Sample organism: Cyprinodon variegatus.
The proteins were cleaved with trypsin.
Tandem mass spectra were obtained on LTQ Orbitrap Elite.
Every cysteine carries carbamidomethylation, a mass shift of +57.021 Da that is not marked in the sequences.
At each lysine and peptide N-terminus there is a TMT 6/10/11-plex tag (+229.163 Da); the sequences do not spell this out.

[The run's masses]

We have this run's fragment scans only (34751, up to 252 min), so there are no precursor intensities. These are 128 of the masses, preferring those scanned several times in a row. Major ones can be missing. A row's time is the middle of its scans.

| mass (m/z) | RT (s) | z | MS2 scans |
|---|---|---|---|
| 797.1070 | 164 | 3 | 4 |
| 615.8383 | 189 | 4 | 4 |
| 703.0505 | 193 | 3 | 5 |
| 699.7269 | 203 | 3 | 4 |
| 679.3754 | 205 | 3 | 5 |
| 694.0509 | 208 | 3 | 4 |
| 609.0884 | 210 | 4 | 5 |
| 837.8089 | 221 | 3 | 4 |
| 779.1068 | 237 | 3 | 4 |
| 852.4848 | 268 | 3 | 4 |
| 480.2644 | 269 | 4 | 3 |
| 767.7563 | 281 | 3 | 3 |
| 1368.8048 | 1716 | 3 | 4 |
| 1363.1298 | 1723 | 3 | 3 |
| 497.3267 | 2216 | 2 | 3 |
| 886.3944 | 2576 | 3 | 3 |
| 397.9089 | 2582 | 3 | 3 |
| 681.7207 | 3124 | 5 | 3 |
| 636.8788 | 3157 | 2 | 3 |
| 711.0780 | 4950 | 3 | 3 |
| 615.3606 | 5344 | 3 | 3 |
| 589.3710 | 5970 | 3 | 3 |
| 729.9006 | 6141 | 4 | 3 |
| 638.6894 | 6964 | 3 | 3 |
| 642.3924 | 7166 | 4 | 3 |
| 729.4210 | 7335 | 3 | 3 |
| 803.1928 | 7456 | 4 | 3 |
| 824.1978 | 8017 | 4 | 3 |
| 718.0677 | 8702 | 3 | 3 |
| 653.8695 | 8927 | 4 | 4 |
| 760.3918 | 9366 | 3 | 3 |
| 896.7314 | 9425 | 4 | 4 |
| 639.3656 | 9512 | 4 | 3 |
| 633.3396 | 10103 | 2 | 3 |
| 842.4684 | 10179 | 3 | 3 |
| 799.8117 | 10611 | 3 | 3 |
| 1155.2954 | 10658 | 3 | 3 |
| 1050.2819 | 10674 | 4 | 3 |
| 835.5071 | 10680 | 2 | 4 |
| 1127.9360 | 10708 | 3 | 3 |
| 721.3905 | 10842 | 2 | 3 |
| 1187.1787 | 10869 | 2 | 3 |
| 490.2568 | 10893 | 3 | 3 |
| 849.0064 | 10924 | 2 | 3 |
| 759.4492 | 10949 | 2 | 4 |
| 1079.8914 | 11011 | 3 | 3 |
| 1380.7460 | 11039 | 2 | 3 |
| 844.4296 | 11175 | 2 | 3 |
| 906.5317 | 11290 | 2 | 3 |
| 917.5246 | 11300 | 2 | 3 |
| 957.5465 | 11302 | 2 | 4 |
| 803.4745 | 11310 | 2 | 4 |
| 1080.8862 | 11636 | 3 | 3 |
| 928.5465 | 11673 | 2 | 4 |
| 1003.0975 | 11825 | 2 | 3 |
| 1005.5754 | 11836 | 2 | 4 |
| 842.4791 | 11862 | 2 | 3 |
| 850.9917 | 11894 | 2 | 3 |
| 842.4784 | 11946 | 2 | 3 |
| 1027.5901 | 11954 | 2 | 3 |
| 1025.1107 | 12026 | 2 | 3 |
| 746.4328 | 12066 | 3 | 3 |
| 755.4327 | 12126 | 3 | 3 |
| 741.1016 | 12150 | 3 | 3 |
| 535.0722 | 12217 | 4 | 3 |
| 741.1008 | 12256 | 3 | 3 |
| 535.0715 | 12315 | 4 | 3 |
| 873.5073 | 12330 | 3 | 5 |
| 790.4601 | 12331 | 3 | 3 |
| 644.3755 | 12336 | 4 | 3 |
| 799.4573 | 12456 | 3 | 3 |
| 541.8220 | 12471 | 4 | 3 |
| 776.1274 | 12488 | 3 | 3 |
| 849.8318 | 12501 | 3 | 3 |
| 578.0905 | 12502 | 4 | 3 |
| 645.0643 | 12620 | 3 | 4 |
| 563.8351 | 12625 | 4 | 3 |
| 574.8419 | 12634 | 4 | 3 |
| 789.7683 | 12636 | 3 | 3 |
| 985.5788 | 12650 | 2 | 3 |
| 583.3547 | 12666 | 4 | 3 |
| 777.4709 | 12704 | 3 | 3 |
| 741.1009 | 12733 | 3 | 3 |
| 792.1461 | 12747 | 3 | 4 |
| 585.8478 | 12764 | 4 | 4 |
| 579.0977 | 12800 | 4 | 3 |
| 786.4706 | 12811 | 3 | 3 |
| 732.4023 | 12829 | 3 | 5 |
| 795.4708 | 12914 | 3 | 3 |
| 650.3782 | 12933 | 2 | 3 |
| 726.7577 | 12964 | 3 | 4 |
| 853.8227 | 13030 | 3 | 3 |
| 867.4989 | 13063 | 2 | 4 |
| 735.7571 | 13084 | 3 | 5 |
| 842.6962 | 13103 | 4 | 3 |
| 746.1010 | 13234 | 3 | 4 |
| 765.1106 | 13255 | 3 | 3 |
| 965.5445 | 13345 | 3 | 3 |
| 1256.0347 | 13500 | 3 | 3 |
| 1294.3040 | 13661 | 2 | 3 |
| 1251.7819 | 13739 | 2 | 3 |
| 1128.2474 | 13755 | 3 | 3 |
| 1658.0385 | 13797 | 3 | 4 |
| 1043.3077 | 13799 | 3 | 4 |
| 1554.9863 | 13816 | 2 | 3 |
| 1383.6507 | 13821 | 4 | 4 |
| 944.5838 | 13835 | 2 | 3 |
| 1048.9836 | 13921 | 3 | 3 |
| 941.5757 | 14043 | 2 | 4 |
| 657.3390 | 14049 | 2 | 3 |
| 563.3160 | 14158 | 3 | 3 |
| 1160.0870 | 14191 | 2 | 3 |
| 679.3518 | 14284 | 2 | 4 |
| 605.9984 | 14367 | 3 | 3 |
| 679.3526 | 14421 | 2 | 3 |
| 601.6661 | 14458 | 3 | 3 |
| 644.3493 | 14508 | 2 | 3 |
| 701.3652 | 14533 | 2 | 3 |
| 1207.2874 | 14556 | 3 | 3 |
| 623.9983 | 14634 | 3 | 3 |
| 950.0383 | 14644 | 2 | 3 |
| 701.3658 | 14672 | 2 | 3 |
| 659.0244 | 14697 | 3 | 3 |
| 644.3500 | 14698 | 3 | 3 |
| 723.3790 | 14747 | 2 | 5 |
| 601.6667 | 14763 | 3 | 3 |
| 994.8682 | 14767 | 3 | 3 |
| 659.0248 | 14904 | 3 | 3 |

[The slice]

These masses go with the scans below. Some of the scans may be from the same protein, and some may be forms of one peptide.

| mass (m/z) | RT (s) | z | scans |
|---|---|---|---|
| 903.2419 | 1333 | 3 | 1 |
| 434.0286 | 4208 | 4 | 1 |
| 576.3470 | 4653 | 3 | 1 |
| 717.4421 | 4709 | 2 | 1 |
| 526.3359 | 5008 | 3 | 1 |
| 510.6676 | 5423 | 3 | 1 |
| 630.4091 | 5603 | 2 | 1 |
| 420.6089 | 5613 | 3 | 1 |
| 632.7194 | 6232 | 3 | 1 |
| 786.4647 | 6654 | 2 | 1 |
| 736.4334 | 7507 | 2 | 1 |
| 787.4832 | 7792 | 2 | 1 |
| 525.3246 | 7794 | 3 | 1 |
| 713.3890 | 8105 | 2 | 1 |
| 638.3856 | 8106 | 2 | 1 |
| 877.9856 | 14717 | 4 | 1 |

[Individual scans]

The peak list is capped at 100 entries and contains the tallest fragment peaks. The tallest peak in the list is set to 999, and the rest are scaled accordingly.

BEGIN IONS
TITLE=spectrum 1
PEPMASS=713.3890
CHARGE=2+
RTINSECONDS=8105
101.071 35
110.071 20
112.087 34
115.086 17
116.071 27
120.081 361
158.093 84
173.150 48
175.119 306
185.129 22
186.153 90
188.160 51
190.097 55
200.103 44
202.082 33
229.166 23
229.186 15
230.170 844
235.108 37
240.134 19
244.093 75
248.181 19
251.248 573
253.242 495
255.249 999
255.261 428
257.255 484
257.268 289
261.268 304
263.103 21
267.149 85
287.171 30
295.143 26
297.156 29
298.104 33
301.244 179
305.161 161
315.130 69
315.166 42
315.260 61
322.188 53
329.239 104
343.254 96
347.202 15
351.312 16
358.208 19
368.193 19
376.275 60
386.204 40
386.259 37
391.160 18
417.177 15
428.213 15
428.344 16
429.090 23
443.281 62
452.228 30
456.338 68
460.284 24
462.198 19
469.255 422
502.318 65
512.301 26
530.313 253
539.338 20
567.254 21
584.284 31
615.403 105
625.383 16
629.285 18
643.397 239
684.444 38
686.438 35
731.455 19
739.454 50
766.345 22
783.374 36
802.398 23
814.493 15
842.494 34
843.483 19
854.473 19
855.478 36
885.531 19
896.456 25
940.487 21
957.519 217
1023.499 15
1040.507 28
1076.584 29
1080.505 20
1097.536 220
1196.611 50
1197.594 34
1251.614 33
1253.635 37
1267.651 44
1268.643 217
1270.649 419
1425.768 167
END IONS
Explained peaks: y1 (175.12), y2 (322.19), y3 (469.26), y4 (584.28), y6 (783.37), y7 (896.46), y9 (1040.51), y10 (1097.54), b1 (329.24), b2 (386.26), b3 (443.28), b4 (530.31), b5 (643.40), b7 (842.49), b8 (957.52), y1-NH3 (158.09), y2-NH3 (305.16), y3-NH3 (452.23), y4-NH3 (567.25), y6-NH3 (766.35), y10-NH3 (1080.51), b4-H2O (512.30), b5-H2O (625.38), b8-NH3 (940.49), a1 (301.24), a4 (502.32), a5 (615.40), a7 (814.49), prec (1425.77), internal GGS (202.08), internal AQD (315.13), internal GGSL (315.17), internal QDF (391.16), internal LAQD (428.21), internal AQDF (462.20), imm Q (101.07), imm R-NH3 (112.09), imm F (120.08), cleaved tag (230.17)
Interpretation: VGGSLAQDFFR 99%

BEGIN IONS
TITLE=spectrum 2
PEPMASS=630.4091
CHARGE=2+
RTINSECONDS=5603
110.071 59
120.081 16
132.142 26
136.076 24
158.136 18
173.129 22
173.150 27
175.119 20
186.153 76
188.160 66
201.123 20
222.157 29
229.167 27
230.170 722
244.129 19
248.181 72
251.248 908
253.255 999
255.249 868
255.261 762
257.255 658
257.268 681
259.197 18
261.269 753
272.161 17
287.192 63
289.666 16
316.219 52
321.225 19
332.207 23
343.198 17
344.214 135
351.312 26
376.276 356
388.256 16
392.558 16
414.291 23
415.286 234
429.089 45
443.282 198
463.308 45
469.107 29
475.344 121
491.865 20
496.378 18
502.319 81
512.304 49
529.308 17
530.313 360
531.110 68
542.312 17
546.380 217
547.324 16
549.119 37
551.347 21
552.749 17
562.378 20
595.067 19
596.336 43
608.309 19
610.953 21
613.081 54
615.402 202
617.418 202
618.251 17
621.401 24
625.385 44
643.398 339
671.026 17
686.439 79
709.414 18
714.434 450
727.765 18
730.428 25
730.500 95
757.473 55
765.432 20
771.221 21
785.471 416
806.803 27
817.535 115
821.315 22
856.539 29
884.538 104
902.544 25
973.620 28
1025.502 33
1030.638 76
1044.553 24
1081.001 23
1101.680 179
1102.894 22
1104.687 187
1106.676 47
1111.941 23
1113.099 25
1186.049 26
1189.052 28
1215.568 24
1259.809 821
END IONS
Explained peaks: y1 (376.28), y2 (475.34), y3 (546.38), y4 (617.42), y5 (730.50), y6 (817.54), y8 (973.62), b1 (287.19), b2 (344.21), b3 (443.28), b4 (530.31), b5 (643.40), b6 (714.43), b7 (785.47), b8 (884.54), b4-H2O (512.30), b5-H2O (625.39), a1 (259.20), a2 (316.22), a3 (415.29), a4 (502.32), a5 (615.40), a6 (686.44), a7 (757.47), a8 (856.54), prec-H2O(2+) (621.40), prec (1259.81), internal GVS (244.13), internal SLA (272.16), internal SLAA (343.20), cleaved tag (230.17)
Interpretation: GGVSLAAVK 99%

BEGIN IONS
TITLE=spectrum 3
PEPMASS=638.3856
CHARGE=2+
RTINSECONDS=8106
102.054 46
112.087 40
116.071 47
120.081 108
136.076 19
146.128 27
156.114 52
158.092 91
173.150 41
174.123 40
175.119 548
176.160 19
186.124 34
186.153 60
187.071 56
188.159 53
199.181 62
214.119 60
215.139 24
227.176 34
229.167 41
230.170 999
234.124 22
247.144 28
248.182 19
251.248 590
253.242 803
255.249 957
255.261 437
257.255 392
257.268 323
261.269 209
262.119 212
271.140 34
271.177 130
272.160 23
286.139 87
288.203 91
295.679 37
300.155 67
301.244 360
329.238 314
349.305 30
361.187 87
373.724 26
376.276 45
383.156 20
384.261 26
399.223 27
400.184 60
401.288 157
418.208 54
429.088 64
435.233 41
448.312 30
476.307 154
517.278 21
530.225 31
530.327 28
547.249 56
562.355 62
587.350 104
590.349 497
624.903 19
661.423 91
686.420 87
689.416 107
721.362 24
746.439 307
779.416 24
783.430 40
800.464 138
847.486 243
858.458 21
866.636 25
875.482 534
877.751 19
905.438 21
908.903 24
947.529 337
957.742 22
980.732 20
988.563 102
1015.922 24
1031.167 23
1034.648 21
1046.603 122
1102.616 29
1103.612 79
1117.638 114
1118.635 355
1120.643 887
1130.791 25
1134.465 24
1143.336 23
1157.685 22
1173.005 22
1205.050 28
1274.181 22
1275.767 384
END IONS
Explained peaks: y1 (175.12), y2 (288.20), y3 (401.29), y4 (530.33), y5 (587.35), y6 (686.42), y7 (800.46), y8 (947.53), b1 (329.24), b2 (476.31), b3 (590.35), b4 (689.42), b5 (746.44), b6 (875.48), b7 (988.56), y1-NH3 (158.09), y2-NH3 (271.18), y3-NH3 (384.26), y7-NH3 (783.43), b6-NH3 (858.46), a1 (301.24), a2 (448.31), a3 (562.36), a4 (661.42), a6 (847.49), prec (1275.77), internal NVG (271.14), internal VGE (286.14), internal GEI (300.16), internal FNV (361.19), internal VGEI (399.22), internal NVGE (400.18), internal FNVG (418.21), imm E (102.05), imm R-NH3 (112.09), imm F (120.08), cleaved tag (230.17)
Interpretation: VFNVGEIIR 99%

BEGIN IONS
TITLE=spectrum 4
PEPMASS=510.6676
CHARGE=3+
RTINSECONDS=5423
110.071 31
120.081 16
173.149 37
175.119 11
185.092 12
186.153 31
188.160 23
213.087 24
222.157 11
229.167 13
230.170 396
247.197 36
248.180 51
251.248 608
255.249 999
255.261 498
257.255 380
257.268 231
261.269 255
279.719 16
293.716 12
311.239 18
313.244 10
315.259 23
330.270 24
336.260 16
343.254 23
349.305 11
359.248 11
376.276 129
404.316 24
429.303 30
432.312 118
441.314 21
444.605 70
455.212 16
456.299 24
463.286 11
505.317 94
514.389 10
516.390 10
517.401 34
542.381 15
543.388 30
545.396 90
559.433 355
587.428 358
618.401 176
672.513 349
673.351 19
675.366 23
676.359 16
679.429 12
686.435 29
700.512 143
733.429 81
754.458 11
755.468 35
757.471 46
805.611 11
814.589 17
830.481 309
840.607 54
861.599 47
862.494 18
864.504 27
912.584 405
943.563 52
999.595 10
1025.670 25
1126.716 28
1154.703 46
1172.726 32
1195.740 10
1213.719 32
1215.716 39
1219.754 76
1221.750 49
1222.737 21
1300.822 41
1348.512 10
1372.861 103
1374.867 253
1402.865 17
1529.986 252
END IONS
Explained peaks: y1 (376.28), y2 (505.32), y3 (618.40), y4 (733.43), y5 (830.48), y6 (943.56), b1 (587.43), b2 (700.51), b4 (912.58), b5 (1025.67), y1-NH3 (359.25), y6-H2O(2+) (463.29), a1 (559.43), a2 (672.51), prec (1529.99), internal PDLE (455.21), cleaved tag (230.17)
Interpretation: KIPDLEK 99%

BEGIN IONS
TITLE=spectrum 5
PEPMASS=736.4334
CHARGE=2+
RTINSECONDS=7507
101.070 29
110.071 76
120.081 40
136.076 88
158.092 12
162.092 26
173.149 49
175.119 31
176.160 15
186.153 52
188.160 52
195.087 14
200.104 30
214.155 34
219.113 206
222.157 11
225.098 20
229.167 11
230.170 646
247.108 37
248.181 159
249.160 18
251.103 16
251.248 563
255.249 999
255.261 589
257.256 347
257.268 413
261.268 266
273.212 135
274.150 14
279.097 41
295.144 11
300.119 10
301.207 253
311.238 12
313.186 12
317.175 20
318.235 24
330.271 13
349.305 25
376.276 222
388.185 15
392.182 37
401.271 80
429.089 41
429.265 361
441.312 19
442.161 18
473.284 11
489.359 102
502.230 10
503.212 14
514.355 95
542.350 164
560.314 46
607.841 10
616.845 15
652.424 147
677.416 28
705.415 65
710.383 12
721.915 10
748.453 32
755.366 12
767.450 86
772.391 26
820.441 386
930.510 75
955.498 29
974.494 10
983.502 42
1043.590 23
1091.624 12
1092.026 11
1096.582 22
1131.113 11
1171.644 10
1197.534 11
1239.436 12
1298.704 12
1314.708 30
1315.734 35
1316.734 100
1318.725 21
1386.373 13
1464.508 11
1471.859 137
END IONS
Explained peaks: y1 (376.28), y2 (489.36), y3 (652.42), y4 (767.45), y5 (930.51), y6 (1043.59), y7 (1171.64), b1 (301.21), b2 (429.27), b3 (542.35), b4 (705.42), b5 (820.44), b6 (983.50), b7 (1096.58), a1 (273.21), a2 (401.27), a3 (514.36), a4 (677.42), prec (1471.86), internal LYD (392.18), internal YDY (442.16), imm Q (101.07), imm Y (136.08), cleaved tag (230.17)
Interpretation: AQLYDYLK 99%

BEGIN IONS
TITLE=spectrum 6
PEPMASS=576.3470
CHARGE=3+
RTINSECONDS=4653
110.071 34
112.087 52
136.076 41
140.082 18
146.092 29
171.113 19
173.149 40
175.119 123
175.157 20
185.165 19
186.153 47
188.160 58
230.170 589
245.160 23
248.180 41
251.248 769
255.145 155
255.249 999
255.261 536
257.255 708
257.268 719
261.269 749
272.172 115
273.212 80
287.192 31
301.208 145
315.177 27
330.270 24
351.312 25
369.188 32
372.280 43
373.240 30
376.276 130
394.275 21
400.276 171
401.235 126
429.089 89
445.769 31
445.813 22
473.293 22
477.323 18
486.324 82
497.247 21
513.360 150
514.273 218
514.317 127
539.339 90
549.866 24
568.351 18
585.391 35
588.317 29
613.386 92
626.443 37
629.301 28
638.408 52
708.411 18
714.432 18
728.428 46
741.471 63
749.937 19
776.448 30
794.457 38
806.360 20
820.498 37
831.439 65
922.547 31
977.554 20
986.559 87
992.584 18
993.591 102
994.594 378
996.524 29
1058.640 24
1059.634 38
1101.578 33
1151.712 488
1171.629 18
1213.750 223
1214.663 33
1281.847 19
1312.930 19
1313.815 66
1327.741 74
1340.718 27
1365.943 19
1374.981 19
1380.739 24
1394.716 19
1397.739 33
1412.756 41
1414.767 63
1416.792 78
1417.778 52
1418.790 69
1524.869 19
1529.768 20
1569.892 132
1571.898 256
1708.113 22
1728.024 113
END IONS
Explained peaks: y1 (175.12), y2 (272.17), y4 (514.27), y5 (629.30), y6 (986.56), y7 (1101.58), y8 (1214.66), y9 (1327.74), b1 (301.21), b2 (400.28), b3 (513.36), b4 (626.44), b5 (741.47), b6(2+) (549.87), b7 (1213.75), b9(2+) (728.43), y2-NH3 (255.15), y3-NH3 (369.19), y4-NH3 (497.25), a1 (273.21), a2 (372.28), imm R-NH3 (112.09), cleaved tag (230.17)
Interpretation: AVLIDKDQNPR 99%

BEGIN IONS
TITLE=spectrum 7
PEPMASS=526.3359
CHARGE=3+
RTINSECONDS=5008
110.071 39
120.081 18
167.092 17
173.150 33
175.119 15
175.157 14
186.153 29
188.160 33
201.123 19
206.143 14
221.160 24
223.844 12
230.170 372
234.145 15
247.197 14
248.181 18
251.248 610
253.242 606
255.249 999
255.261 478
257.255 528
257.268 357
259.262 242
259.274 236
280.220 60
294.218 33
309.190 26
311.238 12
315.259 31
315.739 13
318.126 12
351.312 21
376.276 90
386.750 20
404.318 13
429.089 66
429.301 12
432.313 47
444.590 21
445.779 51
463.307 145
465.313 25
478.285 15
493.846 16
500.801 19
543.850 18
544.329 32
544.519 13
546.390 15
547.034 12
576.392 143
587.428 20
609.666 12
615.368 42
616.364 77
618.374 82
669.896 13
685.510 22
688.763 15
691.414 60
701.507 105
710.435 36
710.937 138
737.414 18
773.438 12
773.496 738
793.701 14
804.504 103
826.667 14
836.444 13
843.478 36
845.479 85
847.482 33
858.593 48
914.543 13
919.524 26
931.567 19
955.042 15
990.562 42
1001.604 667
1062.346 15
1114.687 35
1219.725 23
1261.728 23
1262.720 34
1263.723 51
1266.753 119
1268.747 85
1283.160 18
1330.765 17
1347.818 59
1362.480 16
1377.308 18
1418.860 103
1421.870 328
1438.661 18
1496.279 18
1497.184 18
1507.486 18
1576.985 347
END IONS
Explained peaks: y1 (376.28), y2 (463.31), y3 (576.39), y4 (691.41), y5 (804.50), y6 (919.52), y7 (990.56), b1 (587.43), b1(2+) (294.22), b3 (773.50), b5 (1001.60), b6 (1114.69), prec (1576.99), cleaved tag (230.17)
Interpretation: KADIDLSK 99%

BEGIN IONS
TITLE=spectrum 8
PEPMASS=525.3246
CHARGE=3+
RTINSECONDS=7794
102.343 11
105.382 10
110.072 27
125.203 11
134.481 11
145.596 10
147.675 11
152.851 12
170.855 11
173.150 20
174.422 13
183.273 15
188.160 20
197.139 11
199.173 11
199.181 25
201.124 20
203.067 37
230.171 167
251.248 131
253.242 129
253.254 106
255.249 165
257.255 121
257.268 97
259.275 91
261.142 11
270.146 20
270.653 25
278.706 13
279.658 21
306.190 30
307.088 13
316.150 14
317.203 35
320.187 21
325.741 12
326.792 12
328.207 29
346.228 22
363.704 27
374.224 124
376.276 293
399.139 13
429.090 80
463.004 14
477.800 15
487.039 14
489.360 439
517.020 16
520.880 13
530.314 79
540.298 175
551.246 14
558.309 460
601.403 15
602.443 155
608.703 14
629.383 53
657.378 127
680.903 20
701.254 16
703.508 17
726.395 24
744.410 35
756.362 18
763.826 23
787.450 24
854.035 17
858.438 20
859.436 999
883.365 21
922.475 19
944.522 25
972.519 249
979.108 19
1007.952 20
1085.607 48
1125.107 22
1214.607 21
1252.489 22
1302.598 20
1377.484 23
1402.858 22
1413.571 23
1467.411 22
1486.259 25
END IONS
Explained peaks: y1 (376.28), y2 (489.36), y3 (602.44), y10(2+) (629.38), b1 (317.20), b2 (374.22), b4 (558.31), b5 (657.38), b6 (744.41), b7 (859.44), b8 (972.52), b9 (1085.61), b4-H2O (540.30), b6-H2O (726.40), a2 (346.23), a4 (530.31), a8 (944.52), internal SD (203.07), internal SDL (316.15), cleaved tag (230.17)
Interpretation: SGPSVSDLILK 99%

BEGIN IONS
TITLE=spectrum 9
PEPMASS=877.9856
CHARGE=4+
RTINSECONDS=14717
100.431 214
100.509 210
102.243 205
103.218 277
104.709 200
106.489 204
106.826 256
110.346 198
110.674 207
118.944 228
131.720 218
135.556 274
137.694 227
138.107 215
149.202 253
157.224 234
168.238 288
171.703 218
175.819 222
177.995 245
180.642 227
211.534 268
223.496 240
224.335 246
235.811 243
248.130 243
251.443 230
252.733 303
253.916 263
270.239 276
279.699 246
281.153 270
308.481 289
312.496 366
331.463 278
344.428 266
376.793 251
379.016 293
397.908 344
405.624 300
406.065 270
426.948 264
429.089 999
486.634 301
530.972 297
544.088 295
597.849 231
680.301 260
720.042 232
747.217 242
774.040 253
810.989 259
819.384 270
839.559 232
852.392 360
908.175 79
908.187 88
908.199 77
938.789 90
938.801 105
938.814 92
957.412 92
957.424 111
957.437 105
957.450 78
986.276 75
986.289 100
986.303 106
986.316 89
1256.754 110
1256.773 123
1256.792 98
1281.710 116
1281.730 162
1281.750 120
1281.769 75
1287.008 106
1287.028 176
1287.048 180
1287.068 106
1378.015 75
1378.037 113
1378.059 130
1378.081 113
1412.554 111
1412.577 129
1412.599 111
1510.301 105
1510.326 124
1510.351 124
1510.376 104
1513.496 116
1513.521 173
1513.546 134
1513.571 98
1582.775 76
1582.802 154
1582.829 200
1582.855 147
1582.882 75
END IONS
Explained peaks: no ion series assigned
Interpretation: not identified

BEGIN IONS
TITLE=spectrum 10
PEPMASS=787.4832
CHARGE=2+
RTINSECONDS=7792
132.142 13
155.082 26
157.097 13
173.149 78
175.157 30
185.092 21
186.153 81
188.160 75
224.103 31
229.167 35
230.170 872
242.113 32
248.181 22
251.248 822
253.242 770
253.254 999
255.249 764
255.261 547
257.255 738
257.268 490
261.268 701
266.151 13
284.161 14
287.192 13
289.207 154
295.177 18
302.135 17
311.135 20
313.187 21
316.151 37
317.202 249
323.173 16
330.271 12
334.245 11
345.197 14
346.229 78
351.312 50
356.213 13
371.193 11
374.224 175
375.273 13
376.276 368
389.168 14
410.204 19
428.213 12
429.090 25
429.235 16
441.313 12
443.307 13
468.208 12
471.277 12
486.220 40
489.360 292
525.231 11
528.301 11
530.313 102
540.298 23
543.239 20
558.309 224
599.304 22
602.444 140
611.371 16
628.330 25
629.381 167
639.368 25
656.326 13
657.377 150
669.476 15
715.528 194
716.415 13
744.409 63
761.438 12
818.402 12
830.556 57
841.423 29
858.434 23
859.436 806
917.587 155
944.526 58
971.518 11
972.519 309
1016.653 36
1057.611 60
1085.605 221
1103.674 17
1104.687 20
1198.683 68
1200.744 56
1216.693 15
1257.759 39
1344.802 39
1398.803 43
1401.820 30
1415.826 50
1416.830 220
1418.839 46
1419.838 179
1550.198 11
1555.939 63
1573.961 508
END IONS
Same neutral mass as scan 8, in a different charge state and at about the same time. The peaks in common include that scan's b6, b7, b8, b9, y1, y2, y3 and y10(2+).
Explained peaks: y1 (376.28), y2 (489.36), y3 (602.44), y4 (715.53), y5 (830.56), y6 (917.59), y7 (1016.65), y9 (1200.74), y10 (1257.76), y10(2+) (629.38), b1 (317.20), b2 (374.22), b3 (471.28), b4 (558.31), b5 (657.38), b6 (744.41), b7 (859.44), b8 (972.52), b9 (1085.61), b10 (1198.68), b2-H2O (356.21), b4-H2O (540.30), b5-H2O (639.37), b7-H2O (841.42), a1 (289.21), a2 (346.23), a4 (530.31), a6 (716.42), a8 (944.53), a9 (1057.61), prec (1573.96), internal GPS-H2O (224.10), internal GPS (242.11), internal PSV-H2O (266.15), internal PSV (284.16), internal VSD (302.14), internal SDL (316.15), internal PSVS (371.19), internal SVSD (389.17), internal SDLI (429.24), internal PSVSD (486.22), internal PSVSDL (599.30), cleaved tag (230.17)
Interpretation: SGPSVSDLILK 99%

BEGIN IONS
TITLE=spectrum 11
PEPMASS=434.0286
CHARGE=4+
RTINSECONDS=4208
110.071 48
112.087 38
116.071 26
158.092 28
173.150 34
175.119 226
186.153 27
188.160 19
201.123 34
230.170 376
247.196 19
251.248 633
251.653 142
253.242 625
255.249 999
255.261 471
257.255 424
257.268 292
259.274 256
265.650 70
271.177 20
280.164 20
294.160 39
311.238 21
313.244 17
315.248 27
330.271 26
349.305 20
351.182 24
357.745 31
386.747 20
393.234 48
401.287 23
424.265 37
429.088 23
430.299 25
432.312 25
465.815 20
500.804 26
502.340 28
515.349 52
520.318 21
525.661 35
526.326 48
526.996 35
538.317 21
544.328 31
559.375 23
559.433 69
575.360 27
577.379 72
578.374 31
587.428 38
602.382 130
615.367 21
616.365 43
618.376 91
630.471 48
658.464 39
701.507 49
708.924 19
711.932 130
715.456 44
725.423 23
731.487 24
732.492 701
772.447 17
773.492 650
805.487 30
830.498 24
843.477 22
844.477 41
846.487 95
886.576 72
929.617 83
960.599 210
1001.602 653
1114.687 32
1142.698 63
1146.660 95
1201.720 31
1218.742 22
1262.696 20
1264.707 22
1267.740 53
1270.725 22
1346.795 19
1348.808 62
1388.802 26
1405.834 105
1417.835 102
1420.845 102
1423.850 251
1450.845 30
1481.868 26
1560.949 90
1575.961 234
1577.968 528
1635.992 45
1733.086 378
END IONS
Compared with scan 7, this peptide measures about 156.10 Da heavier. Shared peaks include scan 7's b1, b3, b5 and b6. Shifted by that mass: that scan's y3 to 732.49 (y4 here), y5 to 960.60 (y6 here), y7 to 1146.66 (y8 here).
Explained peaks: y1 (175.12), y4 (732.49), y5(2+) (424.27), y6 (960.60), y7(2+) (538.32), y8 (1146.66), b1 (587.43), b2 (658.46), b3 (773.49), b4 (886.58), b5 (1001.60), b6 (1114.69), b7 (1201.72), y1-NH3 (158.09), y2-NH3 (515.35), y3-NH3 (602.38), y4-H2O(2+) (357.75), y5-NH3 (830.50), a1 (559.43), a2 (630.47), prec (1733.09), imm R-NH3 (112.09), cleaved tag (230.17)
Interpretation: KADIDLSKR 99%

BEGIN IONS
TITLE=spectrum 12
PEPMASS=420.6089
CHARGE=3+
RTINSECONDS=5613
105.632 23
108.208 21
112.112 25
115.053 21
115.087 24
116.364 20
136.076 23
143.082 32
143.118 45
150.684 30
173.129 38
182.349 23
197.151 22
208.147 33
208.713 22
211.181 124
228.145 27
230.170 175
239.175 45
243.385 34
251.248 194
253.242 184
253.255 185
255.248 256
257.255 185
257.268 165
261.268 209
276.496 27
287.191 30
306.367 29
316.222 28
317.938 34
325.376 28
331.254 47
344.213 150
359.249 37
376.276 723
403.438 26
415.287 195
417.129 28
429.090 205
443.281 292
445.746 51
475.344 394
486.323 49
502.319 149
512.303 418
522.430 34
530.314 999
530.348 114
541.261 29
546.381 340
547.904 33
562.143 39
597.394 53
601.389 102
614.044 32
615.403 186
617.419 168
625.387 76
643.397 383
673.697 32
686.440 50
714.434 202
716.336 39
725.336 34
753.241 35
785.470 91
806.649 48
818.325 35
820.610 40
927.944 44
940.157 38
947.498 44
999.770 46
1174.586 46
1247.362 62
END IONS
Same neutral mass as scan 2, in a different charge state and at about the same time. The peaks in common include that scan's b4, b5, b6, b7, y1, y2, y3 and y4.
Explained peaks: y1 (376.28), y2 (475.34), y3 (546.38), y4 (617.42), b1 (287.19), b2 (344.21), b3 (443.28), b4 (530.31), b5 (643.40), b6 (714.43), b7 (785.47), y1-NH3 (359.25), b4-H2O (512.30), b5-H2O (625.39), a2 (316.22), a3 (415.29), a4 (502.32), a5 (615.40), a6 (686.44), internal AA-CO (115.09), internal AA (143.08), cleaved tag (230.17)
Interpretation: GGVSLAAVK 99%

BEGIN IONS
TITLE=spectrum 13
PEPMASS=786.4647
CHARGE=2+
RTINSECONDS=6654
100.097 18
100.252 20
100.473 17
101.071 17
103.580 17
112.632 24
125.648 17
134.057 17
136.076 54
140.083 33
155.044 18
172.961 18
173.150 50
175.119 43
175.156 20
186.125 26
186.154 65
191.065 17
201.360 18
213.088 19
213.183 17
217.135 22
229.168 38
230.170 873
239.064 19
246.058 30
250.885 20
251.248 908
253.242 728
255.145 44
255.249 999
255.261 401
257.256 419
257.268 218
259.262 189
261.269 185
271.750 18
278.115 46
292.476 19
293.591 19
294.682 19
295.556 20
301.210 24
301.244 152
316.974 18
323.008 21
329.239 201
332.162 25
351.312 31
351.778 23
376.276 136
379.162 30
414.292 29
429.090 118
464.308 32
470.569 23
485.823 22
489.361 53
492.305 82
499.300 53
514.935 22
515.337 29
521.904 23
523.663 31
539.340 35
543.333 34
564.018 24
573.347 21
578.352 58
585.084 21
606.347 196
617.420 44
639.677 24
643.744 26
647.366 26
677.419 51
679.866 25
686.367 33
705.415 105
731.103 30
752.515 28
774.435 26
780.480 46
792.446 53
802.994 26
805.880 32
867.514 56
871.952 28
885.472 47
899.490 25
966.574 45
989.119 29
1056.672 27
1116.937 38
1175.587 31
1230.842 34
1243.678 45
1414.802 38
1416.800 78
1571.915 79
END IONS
Explained peaks: y1 (376.28), y2 (489.36), y3 (617.42), y4 (780.48), y5 (867.51), y6 (966.57), b1 (329.24), b2 (492.31), b3 (606.35), b4 (705.42), b5 (792.45), b5-H2O (774.44), a1 (301.24), a2 (464.31), a3 (578.35), a4 (677.42), prec (1571.92), imm Q (101.07), imm Y (136.08), cleaved tag (230.17)
Interpretation: VYNVSYQLK 99%

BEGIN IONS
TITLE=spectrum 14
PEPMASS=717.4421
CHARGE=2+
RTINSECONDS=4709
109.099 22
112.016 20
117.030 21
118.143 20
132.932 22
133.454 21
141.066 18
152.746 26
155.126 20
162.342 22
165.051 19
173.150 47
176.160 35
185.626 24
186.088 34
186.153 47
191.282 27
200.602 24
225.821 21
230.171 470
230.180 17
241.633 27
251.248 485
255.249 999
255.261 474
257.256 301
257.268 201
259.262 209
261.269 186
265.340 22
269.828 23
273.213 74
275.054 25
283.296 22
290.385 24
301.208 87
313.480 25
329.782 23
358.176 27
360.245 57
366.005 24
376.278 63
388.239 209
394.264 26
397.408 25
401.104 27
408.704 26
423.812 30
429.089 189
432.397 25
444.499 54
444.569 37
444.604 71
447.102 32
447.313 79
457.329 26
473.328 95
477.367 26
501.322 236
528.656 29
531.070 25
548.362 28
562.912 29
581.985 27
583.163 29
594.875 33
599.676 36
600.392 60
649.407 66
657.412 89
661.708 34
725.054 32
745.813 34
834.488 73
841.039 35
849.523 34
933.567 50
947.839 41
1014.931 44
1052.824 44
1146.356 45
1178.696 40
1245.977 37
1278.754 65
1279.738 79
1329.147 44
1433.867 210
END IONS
Explained peaks: y1 (376.28), y2 (447.31), y3 (548.36), y4 (649.41), y6 (834.49), y7 (933.57), b1 (301.21), b2 (388.24), b3 (501.32), b4 (600.39), b5 (657.41), a1 (273.21), a2 (360.25), a3 (473.33), prec (1433.87), cleaved tag (230.17)
Interpretation: ASLVGQTTAK 99%

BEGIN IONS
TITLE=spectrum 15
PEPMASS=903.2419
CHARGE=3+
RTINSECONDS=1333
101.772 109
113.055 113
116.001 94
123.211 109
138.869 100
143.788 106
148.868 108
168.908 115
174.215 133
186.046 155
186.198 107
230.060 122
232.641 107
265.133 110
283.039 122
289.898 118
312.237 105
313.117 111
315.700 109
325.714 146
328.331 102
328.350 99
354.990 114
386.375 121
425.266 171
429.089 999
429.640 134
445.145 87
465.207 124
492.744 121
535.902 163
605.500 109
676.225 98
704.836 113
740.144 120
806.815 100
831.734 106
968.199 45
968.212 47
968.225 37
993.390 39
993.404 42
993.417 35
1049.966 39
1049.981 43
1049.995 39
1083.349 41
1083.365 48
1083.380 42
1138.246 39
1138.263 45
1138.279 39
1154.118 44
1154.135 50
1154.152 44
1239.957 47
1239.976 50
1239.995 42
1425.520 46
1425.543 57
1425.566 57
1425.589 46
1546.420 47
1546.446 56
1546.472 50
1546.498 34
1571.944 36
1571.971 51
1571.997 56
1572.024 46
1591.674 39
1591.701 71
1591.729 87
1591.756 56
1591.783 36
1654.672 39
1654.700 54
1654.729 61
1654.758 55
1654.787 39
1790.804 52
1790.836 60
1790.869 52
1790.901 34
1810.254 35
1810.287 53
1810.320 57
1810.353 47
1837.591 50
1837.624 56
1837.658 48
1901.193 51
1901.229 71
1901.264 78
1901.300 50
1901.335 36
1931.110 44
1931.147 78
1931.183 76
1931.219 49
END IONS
Explained peaks: no ion series assigned
Interpretation: none found

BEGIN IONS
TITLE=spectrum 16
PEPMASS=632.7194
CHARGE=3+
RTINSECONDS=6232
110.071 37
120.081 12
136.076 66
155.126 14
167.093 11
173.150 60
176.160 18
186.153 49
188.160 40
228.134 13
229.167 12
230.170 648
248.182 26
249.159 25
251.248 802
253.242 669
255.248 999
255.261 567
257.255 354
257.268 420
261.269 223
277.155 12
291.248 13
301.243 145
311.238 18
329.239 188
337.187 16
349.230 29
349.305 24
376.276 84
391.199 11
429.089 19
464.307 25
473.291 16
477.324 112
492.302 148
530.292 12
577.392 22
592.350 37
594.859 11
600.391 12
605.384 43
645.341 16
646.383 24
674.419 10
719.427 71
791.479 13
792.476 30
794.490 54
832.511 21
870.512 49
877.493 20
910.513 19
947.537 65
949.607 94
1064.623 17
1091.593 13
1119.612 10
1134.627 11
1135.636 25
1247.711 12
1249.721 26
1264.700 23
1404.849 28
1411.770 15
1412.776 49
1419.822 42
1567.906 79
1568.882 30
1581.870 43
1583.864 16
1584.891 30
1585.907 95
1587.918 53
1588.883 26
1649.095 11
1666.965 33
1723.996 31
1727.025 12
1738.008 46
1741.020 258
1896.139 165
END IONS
Explained peaks: y1 (376.28), y2 (477.32), y3 (592.35), y4 (949.61), y7(2+) (646.38), y8 (1404.85), y9 (1567.91), b1 (329.24), b2 (492.30), b3 (605.38), b4 (719.43), b5 (832.51), b6 (947.54), b8 (1419.82), a1 (301.24), a2 (464.31), a3 (577.39), prec (1896.14), imm Y (136.08), cleaved tag (230.17)
Interpretation: VYINLDKDTK 99%

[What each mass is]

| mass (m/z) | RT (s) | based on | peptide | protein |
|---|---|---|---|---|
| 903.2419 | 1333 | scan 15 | not assigned | - |
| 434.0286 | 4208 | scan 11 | KADIDLSKR | Small ribosomal subunit protein uS13 (A0A3Q2CSD2) |
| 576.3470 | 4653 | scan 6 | AVLIDKDQNPR | 3-hydroxyisobutyryl-CoA hydrolase (A0A3Q2EJ06) |
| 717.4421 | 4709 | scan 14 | ASLVGQTTAK | Nucleolar protein 58 (A0A3Q2CV37) |
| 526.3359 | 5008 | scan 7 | KADIDLSK | Small ribosomal subunit protein uS13 (A0A3Q2CSD2) |
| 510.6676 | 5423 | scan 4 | KIPDLEK | 3-hydroxyisobutyryl-CoA hydrolase (A0A3Q2EJ06) |
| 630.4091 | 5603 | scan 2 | GGVSLAAVK | Si:ch211-103n10.5 (A0A3Q2CTK4) |
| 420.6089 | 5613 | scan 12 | GGVSLAAVK | Si:ch211-103n10.5 (A0A3Q2CTK4) |
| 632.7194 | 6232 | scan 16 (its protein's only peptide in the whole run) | VYINLDKDTK | NADH dehydrogenase [ubiquinone] iron-sulfur protein 6, mitochondrial (A0A3Q2E9L2) (rests on one peptide) |
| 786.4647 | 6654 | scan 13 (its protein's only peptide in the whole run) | VYNVSYQLK | Filamin C, gamma b (actin binding protein 280) (A0A3Q2CV00) (rests on one peptide) |
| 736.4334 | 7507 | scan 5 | AQLYDYLK | Nucleolar protein 58 (A0A3Q2CV37) |
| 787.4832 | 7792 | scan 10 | SGPSVSDLILK | Si:ch211-103n10.5 (A0A3Q2CTK4) |
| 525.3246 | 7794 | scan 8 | SGPSVSDLILK | Si:ch211-103n10.5 (A0A3Q2CTK4) |
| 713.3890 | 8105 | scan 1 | VGGSLAQDFFR | 3-hydroxyisobutyryl-CoA hydrolase (A0A3Q2EJ06) |
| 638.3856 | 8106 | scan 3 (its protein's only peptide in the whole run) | VFNVGEIIR | Organic cation transporter-like protein 2 (A0A3Q2DRY5) (rests on one peptide) |
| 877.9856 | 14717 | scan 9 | not assigned | - |

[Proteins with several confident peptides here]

- Scans 1, 4 and 6: 3 peptides of 3-hydroxyisobutyryl-CoA hydrolase (A0A3Q2EJ06). These scans cover residues 105-115, 217-223 and 344-354 of its 382 residues.
- Scans 2, 8, 10 and 12: 2 peptides of Si:ch211-103n10.5 (A0A3Q2CTK4). These scans cover residues 24-34 and 43-51 of its 113 residues.
- Scans 5 and 14: 2 peptides of Nucleolar protein 58 (A0A3Q2CV37). These scans cover residues 270-277 and 345-354 of its 536 residues.
- Scans 7 and 11: 2 peptides of Small ribosomal subunit protein uS13 (A0A3Q2CSD2). These scans cover residues 47-55 of its 152 residues.